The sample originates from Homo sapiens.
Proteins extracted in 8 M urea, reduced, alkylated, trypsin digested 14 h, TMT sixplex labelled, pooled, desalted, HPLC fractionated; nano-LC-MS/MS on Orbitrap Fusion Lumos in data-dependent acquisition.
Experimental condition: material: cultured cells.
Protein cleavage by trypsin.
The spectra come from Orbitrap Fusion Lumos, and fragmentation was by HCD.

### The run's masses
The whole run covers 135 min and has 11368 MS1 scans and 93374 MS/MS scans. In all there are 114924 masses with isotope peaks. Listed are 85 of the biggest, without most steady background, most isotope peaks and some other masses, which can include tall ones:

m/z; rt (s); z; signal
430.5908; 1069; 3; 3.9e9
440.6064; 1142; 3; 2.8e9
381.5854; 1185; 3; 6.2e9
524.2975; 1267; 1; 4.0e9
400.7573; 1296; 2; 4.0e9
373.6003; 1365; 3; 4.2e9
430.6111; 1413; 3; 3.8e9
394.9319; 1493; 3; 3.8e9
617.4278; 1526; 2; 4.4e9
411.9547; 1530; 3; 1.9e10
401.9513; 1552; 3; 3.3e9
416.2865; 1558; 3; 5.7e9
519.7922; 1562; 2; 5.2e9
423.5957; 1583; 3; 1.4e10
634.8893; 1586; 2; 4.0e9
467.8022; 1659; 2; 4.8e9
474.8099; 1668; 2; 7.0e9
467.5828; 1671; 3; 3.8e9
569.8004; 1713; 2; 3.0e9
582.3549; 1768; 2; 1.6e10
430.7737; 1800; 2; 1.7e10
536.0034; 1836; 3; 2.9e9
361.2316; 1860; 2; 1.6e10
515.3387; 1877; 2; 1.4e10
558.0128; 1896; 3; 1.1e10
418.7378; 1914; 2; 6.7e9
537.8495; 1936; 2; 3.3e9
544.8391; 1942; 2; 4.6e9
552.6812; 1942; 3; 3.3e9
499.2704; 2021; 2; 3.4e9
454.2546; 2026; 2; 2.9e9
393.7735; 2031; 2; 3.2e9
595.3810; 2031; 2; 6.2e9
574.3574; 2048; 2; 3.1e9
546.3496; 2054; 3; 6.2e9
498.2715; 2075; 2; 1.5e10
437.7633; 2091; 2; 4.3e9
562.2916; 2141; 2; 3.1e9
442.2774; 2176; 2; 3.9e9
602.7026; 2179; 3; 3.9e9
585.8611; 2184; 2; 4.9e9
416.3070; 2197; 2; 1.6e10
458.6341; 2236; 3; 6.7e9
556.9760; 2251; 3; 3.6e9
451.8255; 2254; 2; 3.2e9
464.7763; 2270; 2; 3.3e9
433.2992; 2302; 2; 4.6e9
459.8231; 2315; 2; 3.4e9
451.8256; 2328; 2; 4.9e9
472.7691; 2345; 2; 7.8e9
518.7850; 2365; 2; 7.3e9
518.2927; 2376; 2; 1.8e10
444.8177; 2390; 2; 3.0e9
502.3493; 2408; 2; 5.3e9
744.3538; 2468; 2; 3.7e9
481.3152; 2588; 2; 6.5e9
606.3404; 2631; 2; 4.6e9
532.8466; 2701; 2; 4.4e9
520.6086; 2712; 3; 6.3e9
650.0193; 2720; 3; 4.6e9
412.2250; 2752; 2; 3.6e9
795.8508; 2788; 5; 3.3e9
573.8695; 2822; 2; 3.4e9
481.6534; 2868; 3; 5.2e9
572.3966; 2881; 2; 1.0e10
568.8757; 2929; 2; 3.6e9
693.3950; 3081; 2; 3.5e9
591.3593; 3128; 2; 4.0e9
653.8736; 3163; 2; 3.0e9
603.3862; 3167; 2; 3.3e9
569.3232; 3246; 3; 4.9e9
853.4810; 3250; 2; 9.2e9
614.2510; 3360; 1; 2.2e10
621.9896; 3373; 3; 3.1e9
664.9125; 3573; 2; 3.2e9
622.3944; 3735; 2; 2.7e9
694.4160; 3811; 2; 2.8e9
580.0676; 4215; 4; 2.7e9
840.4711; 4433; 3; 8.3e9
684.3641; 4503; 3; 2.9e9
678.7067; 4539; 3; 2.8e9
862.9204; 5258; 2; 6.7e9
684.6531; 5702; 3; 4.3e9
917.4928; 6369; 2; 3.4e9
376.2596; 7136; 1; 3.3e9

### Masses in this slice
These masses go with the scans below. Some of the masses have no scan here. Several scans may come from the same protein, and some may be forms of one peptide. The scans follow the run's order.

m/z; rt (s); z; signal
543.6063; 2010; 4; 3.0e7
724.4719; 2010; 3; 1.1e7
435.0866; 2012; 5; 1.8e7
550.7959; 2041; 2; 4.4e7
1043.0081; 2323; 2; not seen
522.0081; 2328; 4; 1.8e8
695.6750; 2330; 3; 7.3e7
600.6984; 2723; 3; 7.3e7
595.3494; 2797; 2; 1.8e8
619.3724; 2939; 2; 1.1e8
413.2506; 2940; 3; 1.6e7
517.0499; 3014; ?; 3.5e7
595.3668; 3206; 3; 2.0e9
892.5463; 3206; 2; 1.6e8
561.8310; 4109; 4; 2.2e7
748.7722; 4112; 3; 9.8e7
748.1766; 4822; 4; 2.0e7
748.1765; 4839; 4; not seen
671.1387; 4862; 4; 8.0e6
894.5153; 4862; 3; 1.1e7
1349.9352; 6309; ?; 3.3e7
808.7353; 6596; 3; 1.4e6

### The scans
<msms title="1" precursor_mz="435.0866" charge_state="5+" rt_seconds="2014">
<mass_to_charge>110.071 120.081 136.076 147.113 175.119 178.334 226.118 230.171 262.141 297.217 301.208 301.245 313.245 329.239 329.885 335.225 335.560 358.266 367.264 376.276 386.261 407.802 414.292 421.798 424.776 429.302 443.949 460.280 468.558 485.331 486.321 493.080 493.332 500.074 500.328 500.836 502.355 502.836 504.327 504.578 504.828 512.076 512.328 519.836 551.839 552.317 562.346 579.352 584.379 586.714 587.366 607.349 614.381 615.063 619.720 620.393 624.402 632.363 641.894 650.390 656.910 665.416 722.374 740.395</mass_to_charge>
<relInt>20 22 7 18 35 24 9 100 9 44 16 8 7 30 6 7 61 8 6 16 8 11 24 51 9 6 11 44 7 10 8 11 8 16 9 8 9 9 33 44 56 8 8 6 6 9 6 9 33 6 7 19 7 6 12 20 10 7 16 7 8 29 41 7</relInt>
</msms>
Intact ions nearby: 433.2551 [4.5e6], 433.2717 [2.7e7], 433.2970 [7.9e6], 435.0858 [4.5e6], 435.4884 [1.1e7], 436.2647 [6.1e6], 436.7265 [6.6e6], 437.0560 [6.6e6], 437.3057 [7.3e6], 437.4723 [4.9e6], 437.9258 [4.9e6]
Sequence: (+229.16)-ALAK(+229.16)PLDDK(+229.16)K(+229.16)R (secure)
Source protein: MMS19 nucleotide excision repair protein homolog (MMS19, Q96T76)
Annotation:
- 175.119: y1
- 230.171: tag ion
- 297.217: y3+++
- 301.208: b1
- 335.560: y4+++
- 414.292: b2
- 421.798: b4++
- 443.949: y7+++
- 485.331: b3
- 502.836: y4++
- 551.839: y5-NH3++
- 584.379: b7++
- 586.714: y9+++
- 624.402: y10+++
- 641.894: b8++
- 656.910: y7-NH3++
- 665.416: y7++

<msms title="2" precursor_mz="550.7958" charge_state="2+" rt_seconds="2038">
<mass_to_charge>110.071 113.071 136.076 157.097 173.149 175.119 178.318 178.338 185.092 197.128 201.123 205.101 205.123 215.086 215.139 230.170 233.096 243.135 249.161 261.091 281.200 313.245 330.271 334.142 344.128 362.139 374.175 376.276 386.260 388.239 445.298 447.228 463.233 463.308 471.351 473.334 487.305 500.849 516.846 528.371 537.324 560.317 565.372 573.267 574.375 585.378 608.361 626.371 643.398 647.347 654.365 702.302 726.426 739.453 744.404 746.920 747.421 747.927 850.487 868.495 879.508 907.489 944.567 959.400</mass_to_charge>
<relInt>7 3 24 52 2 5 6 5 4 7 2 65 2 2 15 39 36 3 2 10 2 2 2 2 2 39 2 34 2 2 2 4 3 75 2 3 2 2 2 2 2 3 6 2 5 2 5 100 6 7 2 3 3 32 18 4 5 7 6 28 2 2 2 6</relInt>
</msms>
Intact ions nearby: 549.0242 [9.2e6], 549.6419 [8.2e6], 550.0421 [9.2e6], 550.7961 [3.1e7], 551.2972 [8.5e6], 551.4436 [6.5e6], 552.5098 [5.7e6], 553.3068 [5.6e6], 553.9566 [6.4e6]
Sequence: TMEIYSK(+229.16) (secure)
Source protein: Replication factor C subunit 2 (RFC2, P35250)
Annotation:
- 136.076: immonium Y
- 205.101: a2
- 215.086: b2-H2O
- 215.139: int(EI-CO)
- 230.170: tag ion
- 233.096: b2
- 243.135: int(EI)
- 261.091: int(ME)
- 334.142: a3
- 344.128: b3-H2O
- 362.139: b3
- 374.175: int(MEI)
- 376.276: y1
- 445.298: y2-H2O
- 463.308: y2
- 608.361: y3-H2O
- 626.371: y3
- 739.453: y4
- 850.487: y5-H2O
- 868.495: y5

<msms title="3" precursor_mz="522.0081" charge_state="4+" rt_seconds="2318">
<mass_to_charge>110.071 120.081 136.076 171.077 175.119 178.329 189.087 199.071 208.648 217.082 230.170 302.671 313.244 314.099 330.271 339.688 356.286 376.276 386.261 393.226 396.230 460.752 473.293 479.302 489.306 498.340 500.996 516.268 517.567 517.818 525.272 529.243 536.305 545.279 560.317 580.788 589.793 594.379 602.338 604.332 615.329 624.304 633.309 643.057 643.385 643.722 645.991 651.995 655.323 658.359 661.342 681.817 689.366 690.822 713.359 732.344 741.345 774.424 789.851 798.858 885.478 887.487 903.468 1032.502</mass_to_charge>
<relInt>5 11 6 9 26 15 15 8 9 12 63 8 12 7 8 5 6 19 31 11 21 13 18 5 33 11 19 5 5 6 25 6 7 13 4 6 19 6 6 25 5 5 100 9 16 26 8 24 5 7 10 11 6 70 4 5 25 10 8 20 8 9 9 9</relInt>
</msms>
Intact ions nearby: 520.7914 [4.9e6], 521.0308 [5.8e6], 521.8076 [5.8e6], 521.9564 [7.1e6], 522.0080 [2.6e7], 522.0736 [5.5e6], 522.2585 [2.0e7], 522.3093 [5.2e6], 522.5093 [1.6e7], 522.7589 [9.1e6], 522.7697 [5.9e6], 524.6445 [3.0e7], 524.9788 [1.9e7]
Sequence: MK(+229.16)DTDSEEEIREAFR (secure)
Source protein: Calmodulin-1 (CALM1, P0DP23)
Annotation:
- 120.081: immonium F
- 175.119: y1
- 189.087: int(DT-CO)
- 199.071: int(DT-H2O)
- 217.082: int(DT)
- 230.170: tag ion
- 302.671: b3++
- 339.688: y5++
- 393.226: y3
- 396.230: y6++
- 460.752: y7++
- 473.293: int(K(+229.16)D)
- 489.306: b2
- 516.268: y8-H2O++
- 525.272: y8++
- 580.788: y9-H2O++
- 589.793: y9++
- 604.332: b3
- 624.304: y10-H2O++
- 633.309: y10++
- 651.995: y14+++
- 661.342: y5-NH3
- 681.817: y11-H2O++
- 689.366: int(K(+229.16)DTD)
- 690.822: y11++
- 732.344: y12-H2O++
- 741.345: y12++
- 774.424: y6-NH3
- 789.851: y13-H2O++
- 798.858: y13++
- 903.468: y7-NH3
- 1032.502: y8-NH3

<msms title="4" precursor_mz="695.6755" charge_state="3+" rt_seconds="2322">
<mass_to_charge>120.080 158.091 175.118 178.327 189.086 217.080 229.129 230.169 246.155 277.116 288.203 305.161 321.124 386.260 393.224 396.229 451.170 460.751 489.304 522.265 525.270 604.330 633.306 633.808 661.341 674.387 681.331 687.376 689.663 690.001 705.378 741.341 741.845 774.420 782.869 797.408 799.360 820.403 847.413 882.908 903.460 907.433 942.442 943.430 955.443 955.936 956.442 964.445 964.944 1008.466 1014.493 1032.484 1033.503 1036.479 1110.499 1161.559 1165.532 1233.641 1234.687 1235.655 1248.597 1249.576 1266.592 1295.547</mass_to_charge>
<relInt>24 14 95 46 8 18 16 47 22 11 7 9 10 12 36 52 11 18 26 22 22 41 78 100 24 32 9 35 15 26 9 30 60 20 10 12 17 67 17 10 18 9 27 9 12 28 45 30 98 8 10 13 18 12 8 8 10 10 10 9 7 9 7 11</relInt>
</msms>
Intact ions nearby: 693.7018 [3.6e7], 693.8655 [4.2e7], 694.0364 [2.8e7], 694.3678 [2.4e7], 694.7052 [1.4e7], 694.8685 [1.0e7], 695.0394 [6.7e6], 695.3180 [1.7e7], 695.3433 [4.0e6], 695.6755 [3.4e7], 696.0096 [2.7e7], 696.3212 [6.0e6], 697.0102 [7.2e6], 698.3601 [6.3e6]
The same neutral mass as scan 3, in a different charge state and at about the same time. Shared peaks include scan 3's b3, y1, y3, y6++, y7++, y8++, y10++ and y12++.
Sequence: MK(+229.16)DTDSEEEIREAFR (secure)
Source protein: Calmodulin-1 (CALM1, P0DP23)
Annotation:
- 120.080: immonium F
- 158.091: y1-NH3
- 175.118: y1
- 189.086: int(DT-CO)
- 217.080: int(DT)
- 230.169: tag ion
- 305.161: y2-NH3
- 393.224: y3
- 396.229: y6++
- 460.751: y7++
- 489.304: b2
- 522.265: y4
- 525.270: y8++
- 604.330: b3
- 633.306: y10++
- 633.808: y10++ isotope
- 661.341: y5-NH3
- 689.663: p-H2O+++
- 690.001: p-NH3+++
- 705.378: b4
- 741.341: y12++
- 774.420: y6-NH3
- 820.403: b5
- 903.460: y7-NH3
- 907.433: b6
- 1036.479: b7
- 1161.559: y9-NH3
- 1165.532: b8

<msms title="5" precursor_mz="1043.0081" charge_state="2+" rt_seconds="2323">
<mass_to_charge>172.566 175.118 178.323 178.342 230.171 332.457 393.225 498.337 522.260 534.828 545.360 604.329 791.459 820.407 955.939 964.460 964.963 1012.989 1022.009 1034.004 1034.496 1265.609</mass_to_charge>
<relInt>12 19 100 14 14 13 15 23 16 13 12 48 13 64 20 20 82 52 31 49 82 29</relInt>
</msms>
The same neutral mass as scan 3, at another charge and at about the same time. The peaks in common include scan 3's b3, y1 and y3.
Sequence: MK(+229.16)DTDSEEEIREAFR (favoured)
Source protein: Calmodulin-1 (CALM1, P0DP23), if the peptide is right
Annotation:
- 175.118: y1
- 230.171: tag ion
- 393.225: y3
- 522.260: y4
- 604.329: b3
- 791.459: y6
- 820.407: b5
- 955.939: b14++
- 1034.004: p-H2O++
- 1034.496: p-NH3++
- 1265.609: y10

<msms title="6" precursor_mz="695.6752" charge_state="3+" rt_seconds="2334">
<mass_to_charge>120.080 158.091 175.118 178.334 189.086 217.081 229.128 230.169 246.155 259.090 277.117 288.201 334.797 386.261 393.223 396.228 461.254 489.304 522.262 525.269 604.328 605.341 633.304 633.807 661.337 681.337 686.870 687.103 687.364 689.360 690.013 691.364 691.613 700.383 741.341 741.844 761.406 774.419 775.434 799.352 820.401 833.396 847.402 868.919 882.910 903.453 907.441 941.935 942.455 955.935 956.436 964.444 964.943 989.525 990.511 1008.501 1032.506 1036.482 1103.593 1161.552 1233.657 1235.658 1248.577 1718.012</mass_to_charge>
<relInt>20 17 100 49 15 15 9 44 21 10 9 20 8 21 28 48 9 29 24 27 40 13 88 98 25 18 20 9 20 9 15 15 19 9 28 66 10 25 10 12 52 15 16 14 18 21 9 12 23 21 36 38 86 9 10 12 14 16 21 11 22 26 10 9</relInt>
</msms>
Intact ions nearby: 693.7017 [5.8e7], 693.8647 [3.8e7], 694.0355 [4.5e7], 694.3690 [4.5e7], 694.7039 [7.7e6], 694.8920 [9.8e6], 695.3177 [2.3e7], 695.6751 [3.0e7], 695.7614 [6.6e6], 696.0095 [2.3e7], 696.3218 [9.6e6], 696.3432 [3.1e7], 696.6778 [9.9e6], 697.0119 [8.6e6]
Same neutral mass as scan 3, in a different charge state and at about the same time. The peaks in common include that scan's b2, b3, y1, y3, y6++, y8++, y10++ and y12++.
Sequence: MK(+229.16)DTDSEEEIREAFR (secure)
Source protein: Calmodulin-1 (CALM1, P0DP23)
Annotation:
- 120.080: immonium F
- 158.091: y1-NH3
- 175.118: y1
- 189.086: int(DT-CO)
- 217.081: int(DT)
- 230.169: tag ion
- 259.090: int(EE)
- 393.223: y3
- 396.228: y6++
- 489.304: b2
- 522.262: y4
- 525.269: y8++
- 604.328: b3
- 633.304: y10++
- 633.807: y10++ isotope
- 661.337: y5-NH3
- 687.364: b4-H2O
- 689.360: int(K(+229.16)DTD)
- 741.341: y12++
- 774.419: y6-NH3
- 820.401: b5
- 903.453: y7-NH3
- 907.441: b6
- 1032.506: y8-NH3
- 1036.482: b7
- 1161.552: y9-NH3
- 1248.577: y10-NH3

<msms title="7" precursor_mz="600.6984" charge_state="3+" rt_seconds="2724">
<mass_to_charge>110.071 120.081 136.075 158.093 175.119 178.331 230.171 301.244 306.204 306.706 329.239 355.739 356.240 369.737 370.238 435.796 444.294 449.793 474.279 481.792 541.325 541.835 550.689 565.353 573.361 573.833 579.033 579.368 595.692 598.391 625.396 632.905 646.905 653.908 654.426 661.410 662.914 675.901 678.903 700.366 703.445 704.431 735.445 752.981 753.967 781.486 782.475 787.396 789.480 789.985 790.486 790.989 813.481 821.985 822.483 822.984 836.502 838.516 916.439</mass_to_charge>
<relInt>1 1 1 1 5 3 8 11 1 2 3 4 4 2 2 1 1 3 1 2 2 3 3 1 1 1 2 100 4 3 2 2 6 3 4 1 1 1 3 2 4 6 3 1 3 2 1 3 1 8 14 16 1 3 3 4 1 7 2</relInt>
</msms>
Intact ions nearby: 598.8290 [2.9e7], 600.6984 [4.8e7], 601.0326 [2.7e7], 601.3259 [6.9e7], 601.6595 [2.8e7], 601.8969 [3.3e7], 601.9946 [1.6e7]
Sequence: (+229.16)-VM(+15.99)EK(+229.16)PSPLLVGR (secure)
Source protein: Ras GTPase-activating protein-binding protein 1 (G3BP1, Q13283) (or a close relative)
Annotation:
- 158.093: y1-NH3
- 175.119: y1
- 230.171: tag ion
- 301.244: a1
- 329.239: b1
- 444.294: y4
- 481.792: b4++
- 573.833: b6++
- 579.368: p-CH4SO+++
- 598.391: y9++
- 653.908: y10-H2O++
- 654.426: y6
- 662.914: y10++
- 678.903: b8++
- 735.445: b9++
- 838.516: y8

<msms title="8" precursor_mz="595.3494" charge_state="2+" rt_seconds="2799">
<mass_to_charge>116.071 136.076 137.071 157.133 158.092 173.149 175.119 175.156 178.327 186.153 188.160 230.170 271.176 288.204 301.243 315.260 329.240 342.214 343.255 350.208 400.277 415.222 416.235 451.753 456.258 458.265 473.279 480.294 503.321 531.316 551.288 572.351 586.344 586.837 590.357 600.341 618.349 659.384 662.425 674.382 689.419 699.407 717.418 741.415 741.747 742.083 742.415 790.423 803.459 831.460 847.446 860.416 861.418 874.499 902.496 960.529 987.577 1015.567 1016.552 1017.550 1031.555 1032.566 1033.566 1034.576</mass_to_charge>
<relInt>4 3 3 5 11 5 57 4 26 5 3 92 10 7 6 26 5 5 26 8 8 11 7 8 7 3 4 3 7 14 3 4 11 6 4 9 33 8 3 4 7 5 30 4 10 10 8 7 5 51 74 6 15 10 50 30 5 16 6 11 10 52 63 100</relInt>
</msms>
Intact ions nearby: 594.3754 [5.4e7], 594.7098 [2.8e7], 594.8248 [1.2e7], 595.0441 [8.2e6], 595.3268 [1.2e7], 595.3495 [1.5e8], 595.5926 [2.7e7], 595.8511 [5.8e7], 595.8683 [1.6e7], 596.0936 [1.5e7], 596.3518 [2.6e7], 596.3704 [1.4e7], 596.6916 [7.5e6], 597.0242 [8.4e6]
Sequence: (+229.16)-IGMSVNAIR (secure)
Source protein: Transcription elongation factor A protein 1 (TCEA1, P23193)
Annotation:
- 158.092: y1-NH3
- 175.119: y1
- 230.170: tag ion
- 271.176: y2-NH3
- 288.204: y2
- 315.260: a1
- 342.214: y3-NH3
- 343.255: b1
- 400.277: b2
- 415.222: y8-H2O++
- 456.258: y4-NH3
- 473.279: y4
- 503.321: a3
- 531.316: b3
- 572.351: y5
- 586.344: p-H2O++
- 586.837: p-NH3++
- 590.357: a4
- 600.341: b4-H2O
- 618.349: b4
- 659.384: y6
- 689.419: a5
- 699.407: b5-H2O
- 717.418: b5
- 790.423: y7
- 831.460: b6
- 847.446: y8
- 874.499: a7
- 902.496: b7

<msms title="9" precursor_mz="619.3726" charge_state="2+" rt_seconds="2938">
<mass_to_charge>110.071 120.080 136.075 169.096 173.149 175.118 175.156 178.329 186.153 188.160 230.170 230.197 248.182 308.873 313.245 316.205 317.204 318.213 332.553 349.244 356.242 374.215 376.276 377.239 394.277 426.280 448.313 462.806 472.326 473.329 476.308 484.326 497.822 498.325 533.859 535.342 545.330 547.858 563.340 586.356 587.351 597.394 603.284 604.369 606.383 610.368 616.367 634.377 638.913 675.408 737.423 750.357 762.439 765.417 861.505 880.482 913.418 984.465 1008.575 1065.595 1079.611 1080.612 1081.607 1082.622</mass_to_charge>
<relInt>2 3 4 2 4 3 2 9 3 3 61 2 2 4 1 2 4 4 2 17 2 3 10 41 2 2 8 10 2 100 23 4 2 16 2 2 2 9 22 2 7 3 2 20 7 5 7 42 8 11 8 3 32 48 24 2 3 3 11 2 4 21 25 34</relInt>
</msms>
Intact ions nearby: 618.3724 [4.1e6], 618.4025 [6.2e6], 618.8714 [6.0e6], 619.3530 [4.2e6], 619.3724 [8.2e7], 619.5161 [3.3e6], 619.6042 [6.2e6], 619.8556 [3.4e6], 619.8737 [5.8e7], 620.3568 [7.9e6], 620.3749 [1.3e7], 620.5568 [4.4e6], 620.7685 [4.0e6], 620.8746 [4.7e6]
Sequence: (+229.16)-FVSAMPK(+229.16) (secure)
Source protein: GTPase-activating protein and VPS9 domain-containing protein 1 (GAPVD1, Q14C86)
Annotation:
- 120.080: immonium F
- 230.170: tag ion
- 349.244: a1
- 376.276: y1
- 377.239: b1
- 448.313: a2
- 473.329: y2
- 476.308: b2
- 535.342: a3
- 545.330: b3-H2O
- 563.340: b3
- 586.356: y3-H2O
- 604.369: y3
- 606.383: a4
- 610.368: p-H2O++
- 616.367: b4-H2O
- 634.377: b4
- 675.408: y4
- 737.423: a5
- 762.439: y5
- 765.417: b5
- 861.505: y6
Another precursor seems to contribute: (+229.16)-K(+229.16)VTHAVVTVPAYFNDAQR (4+, m/z 619.35): y1 175.118, y3 374.215, y5 603.284, y6 750.357, y7 913.418

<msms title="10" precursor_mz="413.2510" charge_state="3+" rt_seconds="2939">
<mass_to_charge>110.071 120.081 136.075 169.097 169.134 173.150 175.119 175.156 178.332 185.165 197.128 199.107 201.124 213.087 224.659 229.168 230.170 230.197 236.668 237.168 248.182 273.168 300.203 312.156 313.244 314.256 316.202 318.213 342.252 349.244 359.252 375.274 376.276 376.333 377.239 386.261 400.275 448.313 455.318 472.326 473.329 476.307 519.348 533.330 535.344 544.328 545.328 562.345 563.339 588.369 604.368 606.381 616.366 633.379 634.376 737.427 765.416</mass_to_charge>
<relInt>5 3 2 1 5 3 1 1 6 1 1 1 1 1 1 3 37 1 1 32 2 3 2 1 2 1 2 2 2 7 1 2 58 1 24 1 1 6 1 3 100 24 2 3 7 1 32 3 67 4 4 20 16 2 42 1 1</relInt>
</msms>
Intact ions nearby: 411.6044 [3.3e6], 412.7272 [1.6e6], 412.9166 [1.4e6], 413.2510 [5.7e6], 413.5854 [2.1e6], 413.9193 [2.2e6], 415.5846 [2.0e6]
The same neutral mass as scan 9, at another charge and at about the same time. Shared peaks include that scan's b1, b2, b3, b4, b5, y1, y2 and y3.
Sequence: (+229.16)-FVSAMPK(+229.16) (secure)
Source protein: GTPase-activating protein and VPS9 domain-containing protein 1 (GAPVD1, Q14C86)
Annotation:
- 120.081: immonium F
- 230.170: tag ion
- 237.168: y2++
- 349.244: a1
- 359.252: y1-NH3
- 376.276: y1
- 377.239: b1
- 448.313: a2
- 455.318: y2-H2O
- 473.329: y2
- 476.307: b2
- 535.344: a3
- 545.328: b3-H2O
- 563.339: b3
- 604.368: y3
- 606.381: a4
- 616.366: b4-H2O
- 634.376: b4
- 737.427: a5
- 765.416: b5

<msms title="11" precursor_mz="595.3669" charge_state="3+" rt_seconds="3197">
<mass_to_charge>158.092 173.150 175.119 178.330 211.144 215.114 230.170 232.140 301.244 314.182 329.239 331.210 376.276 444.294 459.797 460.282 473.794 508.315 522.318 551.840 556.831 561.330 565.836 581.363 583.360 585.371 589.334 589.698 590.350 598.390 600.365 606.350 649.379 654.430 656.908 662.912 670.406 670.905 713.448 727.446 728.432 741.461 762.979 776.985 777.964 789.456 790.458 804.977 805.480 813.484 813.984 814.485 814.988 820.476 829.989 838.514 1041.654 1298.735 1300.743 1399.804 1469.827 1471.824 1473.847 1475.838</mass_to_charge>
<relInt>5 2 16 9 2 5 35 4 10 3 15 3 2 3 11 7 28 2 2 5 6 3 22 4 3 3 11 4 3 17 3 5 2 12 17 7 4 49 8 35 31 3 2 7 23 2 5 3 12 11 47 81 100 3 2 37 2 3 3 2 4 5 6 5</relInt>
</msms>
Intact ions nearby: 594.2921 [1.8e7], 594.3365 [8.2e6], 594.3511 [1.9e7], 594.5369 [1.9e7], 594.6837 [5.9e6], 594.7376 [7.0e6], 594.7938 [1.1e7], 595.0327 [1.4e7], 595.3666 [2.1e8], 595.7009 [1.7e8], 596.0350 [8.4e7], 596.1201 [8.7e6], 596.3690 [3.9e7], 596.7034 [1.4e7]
Relative to scan 7, this peptide measures about 15.99 Da lighter. The peaks in common include scan 7's b1, y1, y4, y6, y8, y9++ and y10++. Shifted by that mass, divided by the ion's charge: that scan's b4++ to 473.794, b6++ to 565.836, b8++ to 670.905, b9++ to 727.446.
Sequence: (+229.16)-VMEK(+229.16)PSPLLVGR (secure)
Source protein: Ras GTPase-activating protein-binding protein 1 (G3BP1, Q13283) (or a close relative)
Annotation:
- 158.092: y1-NH3
- 175.119: y1
- 211.144: int(PL)
- 215.114: y2-NH3
- 230.170: tag ion
- 232.140: y2
- 301.244: a1
- 314.182: y3-NH3
- 329.239: b1
- 331.210: y3
- 444.294: y4
- 460.282: b2
- 473.794: b4++
- 508.315: int(PSPLL)
- 522.318: b5++
- 556.831: b6-H2O++
- 561.330: a3
- 565.836: b6++
- 589.698: p-NH3+++
- 598.390: y9++
- 654.430: y6
- 662.912: y10++
- 670.905: b8++
- 727.446: b9++
- 728.432: y11++
- 741.461: y7
- 776.985: b10++
- 838.514: y8

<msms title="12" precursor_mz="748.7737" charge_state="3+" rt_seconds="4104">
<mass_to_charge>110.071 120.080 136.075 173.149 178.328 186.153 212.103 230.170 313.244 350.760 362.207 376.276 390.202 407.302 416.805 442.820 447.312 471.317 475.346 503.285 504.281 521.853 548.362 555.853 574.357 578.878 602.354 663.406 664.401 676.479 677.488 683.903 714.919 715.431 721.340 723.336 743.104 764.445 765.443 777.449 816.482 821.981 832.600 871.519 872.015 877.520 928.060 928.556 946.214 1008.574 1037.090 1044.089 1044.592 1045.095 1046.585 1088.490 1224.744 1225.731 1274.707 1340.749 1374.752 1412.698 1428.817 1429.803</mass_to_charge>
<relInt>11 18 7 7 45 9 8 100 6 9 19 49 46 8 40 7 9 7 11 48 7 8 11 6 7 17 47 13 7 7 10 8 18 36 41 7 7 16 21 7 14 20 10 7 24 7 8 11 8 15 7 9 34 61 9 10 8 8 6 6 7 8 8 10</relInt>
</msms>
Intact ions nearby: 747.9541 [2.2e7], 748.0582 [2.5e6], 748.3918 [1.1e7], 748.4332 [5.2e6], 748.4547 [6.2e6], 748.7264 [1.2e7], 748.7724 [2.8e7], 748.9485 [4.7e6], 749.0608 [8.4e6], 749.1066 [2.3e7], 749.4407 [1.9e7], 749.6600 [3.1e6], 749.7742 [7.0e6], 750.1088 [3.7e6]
Sequence: (+229.16)-C(+57.02)LVLTGFGGYDK(+229.16)VK(+229.16) (secure)
Source protein: Synaptic vesicle membrane protein VAT-1 homolog (VAT1, Q99536)
Annotation:
- 120.080: immonium F
- 136.075: immonium Y
- 230.170: tag ion
- 362.207: a1
- 376.276: y1
- 390.202: b1
- 416.805: y3++
- 475.346: y2
- 503.285: b2
- 555.853: y5++
- 574.357: a3
- 602.354: b3
- 714.919: y9++
- 715.431: b4
- 743.104: p-NH3+++
- 765.443: y10++
- 816.482: b5
- 821.981: y11++
- 832.600: y3
- 871.519: y12++
- 928.060: y13++
- 928.556: y13++ isotope
- 1224.744: y7
- 1412.698: b11
- 1428.817: y9

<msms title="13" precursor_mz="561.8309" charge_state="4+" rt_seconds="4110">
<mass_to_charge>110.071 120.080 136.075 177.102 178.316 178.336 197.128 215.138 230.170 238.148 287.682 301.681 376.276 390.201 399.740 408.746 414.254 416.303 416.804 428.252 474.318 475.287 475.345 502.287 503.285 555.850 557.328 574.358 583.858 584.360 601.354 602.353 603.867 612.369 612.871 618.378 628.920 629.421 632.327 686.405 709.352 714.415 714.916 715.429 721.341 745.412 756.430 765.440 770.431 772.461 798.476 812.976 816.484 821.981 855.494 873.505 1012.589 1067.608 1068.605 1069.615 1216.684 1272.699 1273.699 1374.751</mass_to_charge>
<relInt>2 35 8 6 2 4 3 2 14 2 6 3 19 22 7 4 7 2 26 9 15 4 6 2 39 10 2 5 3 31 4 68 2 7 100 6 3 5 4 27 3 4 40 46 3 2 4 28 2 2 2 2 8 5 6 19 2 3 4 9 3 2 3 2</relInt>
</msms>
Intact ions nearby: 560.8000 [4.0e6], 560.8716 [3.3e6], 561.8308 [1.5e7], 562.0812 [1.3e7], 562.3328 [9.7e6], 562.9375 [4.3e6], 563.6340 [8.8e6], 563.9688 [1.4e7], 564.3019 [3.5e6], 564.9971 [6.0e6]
The same neutral mass as scan 12, in a different charge state and at about the same time. Recurring here: scan 12's b5, y1, y2, y3++, y5++, y9++, y10++ and y11++.
Sequence: (+229.16)-C(+57.02)LVLTGFGGYDK(+229.16)VK(+229.16) (secure)
Source protein: Synaptic vesicle membrane protein VAT-1 homolog (VAT1, Q99536)
Annotation:
- 120.080: immonium F
- 136.075: immonium Y
- 197.128: int(LT-H2O)
- 215.138: int(LT)
- 230.170: tag ion
- 376.276: y1
- 390.201: b1
- 416.804: y3++
- 474.318: y4++
- 475.287: a2
- 475.345: y2
- 503.285: b2
- 555.850: y5++
- 557.328: p-H2O++++
- 574.358: a3
- 584.360: y6++
- 602.353: b3
- 603.867: y7-H2O++
- 612.871: y7++
- 686.405: y8++
- 714.916: y9++
- 756.430: y10-H2O++
- 765.440: y10++
- 798.476: b5-H2O
- 812.976: y11-H2O++
- 816.484: b5
- 821.981: y11++
- 855.494: b6-H2O
- 873.505: b6

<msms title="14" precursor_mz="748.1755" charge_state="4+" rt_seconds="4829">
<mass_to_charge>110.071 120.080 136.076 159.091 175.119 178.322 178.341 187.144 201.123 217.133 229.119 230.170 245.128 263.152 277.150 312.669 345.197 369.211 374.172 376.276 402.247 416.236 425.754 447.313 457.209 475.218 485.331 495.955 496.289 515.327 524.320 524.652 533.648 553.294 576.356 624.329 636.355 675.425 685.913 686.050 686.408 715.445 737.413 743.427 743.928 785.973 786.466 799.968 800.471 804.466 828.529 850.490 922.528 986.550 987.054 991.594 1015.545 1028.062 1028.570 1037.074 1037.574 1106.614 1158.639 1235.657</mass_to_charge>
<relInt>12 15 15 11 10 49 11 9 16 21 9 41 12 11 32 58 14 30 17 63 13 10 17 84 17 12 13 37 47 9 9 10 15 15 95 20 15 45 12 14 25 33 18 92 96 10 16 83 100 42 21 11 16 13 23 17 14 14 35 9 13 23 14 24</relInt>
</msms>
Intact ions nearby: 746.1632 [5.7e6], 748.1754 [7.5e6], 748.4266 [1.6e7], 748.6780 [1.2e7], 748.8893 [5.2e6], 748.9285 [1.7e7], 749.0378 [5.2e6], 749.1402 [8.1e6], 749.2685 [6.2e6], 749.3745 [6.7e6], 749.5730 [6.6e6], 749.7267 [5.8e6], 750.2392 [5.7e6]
Sequence: (+229.16)-DAHALIYK(+229.16)DLPFETLEVEAK(+229.16) (secure)
Source protein: Large ribosomal subunit protein mL39 (MRPL39, Q9NYK5)
Annotation:
- 110.071: immonium H
- 120.080: immonium F
- 136.076: immonium Y
- 201.123: int(DL-CO)
- 217.133: int(PF-CO)
- 229.119: int(DL)
- 230.170: tag ion
- 245.128: int(PF)
- 277.150: b3++
- 312.669: b4++
- 345.197: b1
- 369.211: b5++
- 374.172: int(PFE)
- 376.276: y1
- 416.236: b2
- 425.754: b6++
- 447.313: y2
- 475.218: int(PFET)
- 495.955: b9+++
- 496.289: b9+++ isotope
- 533.648: b10+++
- 553.294: b3
- 576.356: y3
- 624.329: b4
- 636.355: int(YK(+229.16)D)
- 675.425: y4
- 685.913: b8++
- 737.413: b5
- 743.427: b9++
- 743.928: b9++ isotope
- 799.968: b10++
- 800.471: b10++ isotope
- 804.466: y5
- 986.550: b13++
- 987.054: b13++ isotope
- 1028.062: b14-H2O++
- 1028.570: b14-NH3++
- 1037.074: b14++
- 1037.574: b14++ isotope

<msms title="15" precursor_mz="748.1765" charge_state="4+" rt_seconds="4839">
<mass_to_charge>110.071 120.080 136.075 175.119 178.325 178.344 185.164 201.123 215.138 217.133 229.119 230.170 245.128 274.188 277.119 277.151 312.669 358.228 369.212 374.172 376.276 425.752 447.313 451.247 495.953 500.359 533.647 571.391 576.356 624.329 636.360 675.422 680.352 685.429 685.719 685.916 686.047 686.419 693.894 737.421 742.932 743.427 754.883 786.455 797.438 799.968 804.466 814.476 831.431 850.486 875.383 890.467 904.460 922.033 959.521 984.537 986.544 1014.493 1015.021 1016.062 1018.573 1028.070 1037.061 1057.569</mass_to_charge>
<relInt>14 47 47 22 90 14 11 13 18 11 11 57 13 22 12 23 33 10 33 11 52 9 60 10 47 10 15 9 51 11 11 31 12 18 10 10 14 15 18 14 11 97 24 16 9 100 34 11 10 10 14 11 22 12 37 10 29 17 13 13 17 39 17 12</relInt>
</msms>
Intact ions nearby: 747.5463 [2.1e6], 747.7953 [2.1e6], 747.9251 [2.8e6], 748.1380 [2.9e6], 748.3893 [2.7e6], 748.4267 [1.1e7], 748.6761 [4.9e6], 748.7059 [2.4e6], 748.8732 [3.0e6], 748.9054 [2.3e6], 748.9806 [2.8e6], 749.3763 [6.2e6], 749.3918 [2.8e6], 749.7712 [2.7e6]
The same precursor as scan 14 and at about the same time. The peaks in common include scan 14's b10+++, b13++, b14++, y1, y2, y3, y4 and y5.
Sequence: (+229.16)-DAHALIYK(+229.16)DLPFETLEVEAK(+229.16) (secure)
Source protein: Large ribosomal subunit protein mL39 (MRPL39, Q9NYK5)
Annotation:
- 110.071: immonium H
- 120.080: immonium F
- 136.075: immonium Y
- 201.123: int(DL-CO)
- 215.138: int(TL)
- 217.133: int(PF-CO)
- 229.119: int(DL)
- 230.170: tag ion
- 245.128: int(PF)
- 277.119: int(FE)
- 277.151: b3++
- 312.669: b4++
- 369.212: b5++
- 374.172: int(PFE)
- 376.276: y1
- 425.752: b6++
- 447.313: y2
- 495.953: b9+++
- 533.647: b10+++
- 576.356: y3
- 624.329: b4
- 675.422: y4
- 685.916: b8++
- 686.419: b8++ isotope
- 737.421: b5
- 743.427: b9++
- 786.455: y5-H2O
- 799.968: b10++
- 804.466: y5
- 850.486: b6
- 922.033: b12++
- 986.544: b13++
- 1028.070: b14-H2O++
- 1037.061: b14++

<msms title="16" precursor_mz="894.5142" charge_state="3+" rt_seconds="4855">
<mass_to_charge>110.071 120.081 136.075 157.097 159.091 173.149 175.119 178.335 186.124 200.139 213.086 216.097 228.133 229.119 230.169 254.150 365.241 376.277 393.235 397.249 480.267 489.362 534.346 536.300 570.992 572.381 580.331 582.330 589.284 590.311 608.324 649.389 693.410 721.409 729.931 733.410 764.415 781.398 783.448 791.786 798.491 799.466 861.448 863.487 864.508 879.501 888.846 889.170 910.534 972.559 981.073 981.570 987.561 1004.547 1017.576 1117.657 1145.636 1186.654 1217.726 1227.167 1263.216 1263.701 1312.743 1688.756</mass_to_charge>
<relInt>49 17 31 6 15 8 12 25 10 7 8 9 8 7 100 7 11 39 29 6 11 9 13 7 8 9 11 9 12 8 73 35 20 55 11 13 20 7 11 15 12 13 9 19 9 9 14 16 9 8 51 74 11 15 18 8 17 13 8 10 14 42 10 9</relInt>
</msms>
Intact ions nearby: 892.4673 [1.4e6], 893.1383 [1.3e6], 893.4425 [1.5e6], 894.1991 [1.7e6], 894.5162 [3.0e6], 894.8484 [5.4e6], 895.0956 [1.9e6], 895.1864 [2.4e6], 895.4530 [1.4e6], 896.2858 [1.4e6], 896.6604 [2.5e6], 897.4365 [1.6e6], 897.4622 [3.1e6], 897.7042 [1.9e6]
Sequence: (+229.16)-YSQIPSVLVMNK(+229.16)VDC(+57.02)LK(+229.16) (secure)
Source protein: GTPase Era, mitochondrial (ERAL1, O75616)
Annotation:
- 136.075: immonium Y
- 230.169: tag ion
- 365.241: a1
- 376.277: y1
- 393.235: b1
- 480.267: b2
- 489.362: y2
- 580.331: a3
- 590.311: b3-H2O
- 608.324: b3
- 649.389: y3
- 693.410: a4
- 721.409: b4
- 733.410: y8++
- 764.415: y4
- 863.487: y5
- 888.846: p-NH3+++
- 972.559: y13-NH3++
- 981.073: y13++
- 981.570: y13++ isotope
- 1117.657: b8

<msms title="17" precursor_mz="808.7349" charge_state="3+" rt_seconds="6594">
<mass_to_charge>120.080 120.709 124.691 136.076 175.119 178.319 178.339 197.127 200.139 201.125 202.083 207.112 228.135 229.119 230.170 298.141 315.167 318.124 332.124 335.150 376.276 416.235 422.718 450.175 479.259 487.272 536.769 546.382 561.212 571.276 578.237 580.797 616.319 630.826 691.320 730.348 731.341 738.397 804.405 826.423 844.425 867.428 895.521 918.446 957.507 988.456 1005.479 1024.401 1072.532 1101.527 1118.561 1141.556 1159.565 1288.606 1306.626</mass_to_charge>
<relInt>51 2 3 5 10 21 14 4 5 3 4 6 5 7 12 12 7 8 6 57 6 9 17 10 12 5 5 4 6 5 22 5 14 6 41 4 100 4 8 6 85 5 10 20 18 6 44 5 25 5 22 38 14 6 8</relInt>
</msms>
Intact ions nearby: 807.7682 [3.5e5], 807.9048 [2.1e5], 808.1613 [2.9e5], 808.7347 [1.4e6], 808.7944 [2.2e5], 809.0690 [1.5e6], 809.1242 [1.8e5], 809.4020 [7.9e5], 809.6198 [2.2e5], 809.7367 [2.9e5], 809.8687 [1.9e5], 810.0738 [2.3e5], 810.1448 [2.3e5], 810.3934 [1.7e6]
Sequence: (+229.16)-ADAEDLLDSFLSNILQDC(+57.02)R (secure)
Source protein: MMS19 nucleotide excision repair protein homolog (MMS19, Q96T76)
Annotation:
- 120.080: immonium F
- 175.119: y1
- 200.139: int(NI-CO)
- 201.125: int(LS)
- 202.083: int(SN)
- 228.135: int(NI)
- 229.119: int(DL)
- 230.170: tag ion
- 315.167: int(LSN)
- 318.124: y2-NH3
- 335.150: y2
- 416.235: b2
- 450.175: y3
- 487.272: b3
- 561.212: y4-NH3
- 578.237: y4
- 616.319: b4
- 691.320: y5
- 731.341: b5
- 804.405: y6
- 826.423: b6-H2O
- 844.425: b6
- 918.446: y7
- 957.507: b7
- 988.456: y8-NH3
- 1005.479: y8
- 1072.532: b8
- 1101.527: y9-NH3
- 1118.561: y9
- 1141.556: b9-H2O
- 1159.565: b9
- 1306.626: b10

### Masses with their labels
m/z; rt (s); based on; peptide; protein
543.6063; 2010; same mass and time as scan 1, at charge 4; (+229.16)-ALAK(+229.16)PLDDK(+229.16)K(+229.16)R; MMS19
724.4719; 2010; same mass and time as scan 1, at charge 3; (+229.16)-ALAK(+229.16)PLDDK(+229.16)K(+229.16)R; MMS19
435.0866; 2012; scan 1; (+229.16)-ALAK(+229.16)PLDDK(+229.16)K(+229.16)R; MMS19
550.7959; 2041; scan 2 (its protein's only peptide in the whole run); TMEIYSK(+229.16); RFC2 (rests on one peptide)
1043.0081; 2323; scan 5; MK(+229.16)DTDSEEEIREAFR (uncertain); CALM1, if the peptide is right
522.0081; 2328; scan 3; MK(+229.16)DTDSEEEIREAFR; CALM1
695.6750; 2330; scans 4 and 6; MK(+229.16)DTDSEEEIREAFR; CALM1
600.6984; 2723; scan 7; (+229.16)-VM(+15.99)EK(+229.16)PSPLLVGR; G3BP1 (or a close relative)
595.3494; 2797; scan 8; (+229.16)-IGMSVNAIR; TCEA1
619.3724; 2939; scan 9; (+229.16)-FVSAMPK(+229.16); GAPVD1
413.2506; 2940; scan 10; (+229.16)-FVSAMPK(+229.16); GAPVD1
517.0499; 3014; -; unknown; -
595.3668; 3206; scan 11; (+229.16)-VMEK(+229.16)PSPLLVGR; G3BP1 (or a close relative)
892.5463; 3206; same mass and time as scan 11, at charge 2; (+229.16)-VMEK(+229.16)PSPLLVGR; G3BP1 (or a close relative)
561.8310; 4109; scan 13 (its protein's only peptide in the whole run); (+229.16)-C(+57.02)LVLTGFGGYDK(+229.16)VK(+229.16); VAT1 (rests on one peptide)
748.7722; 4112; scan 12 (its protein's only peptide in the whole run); (+229.16)-C(+57.02)LVLTGFGGYDK(+229.16)VK(+229.16); VAT1 (rests on one peptide)
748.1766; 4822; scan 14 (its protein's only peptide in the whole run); (+229.16)-DAHALIYK(+229.16)DLPFETLEVEAK(+229.16); MRPL39 (rests on one peptide)
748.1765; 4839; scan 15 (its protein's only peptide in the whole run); (+229.16)-DAHALIYK(+229.16)DLPFETLEVEAK(+229.16); MRPL39 (rests on one peptide)
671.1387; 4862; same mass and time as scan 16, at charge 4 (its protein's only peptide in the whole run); (+229.16)-YSQIPSVLVMNK(+229.16)VDC(+57.02)LK(+229.16); ERAL1 (rests on one peptide)
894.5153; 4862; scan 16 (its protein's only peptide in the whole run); (+229.16)-YSQIPSVLVMNK(+229.16)VDC(+57.02)LK(+229.16); ERAL1 (rests on one peptide)
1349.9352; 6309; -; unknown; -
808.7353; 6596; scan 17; (+229.16)-ADAEDLLDSFLSNILQDC(+57.02)R; MMS19

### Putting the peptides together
- Scans 1 and 17: 2 peptides of MMS19 nucleotide excision repair protein homolog (MMS19, Q96T76). These scans cover residues 339-357 and 999-1009 of its 1030 residues.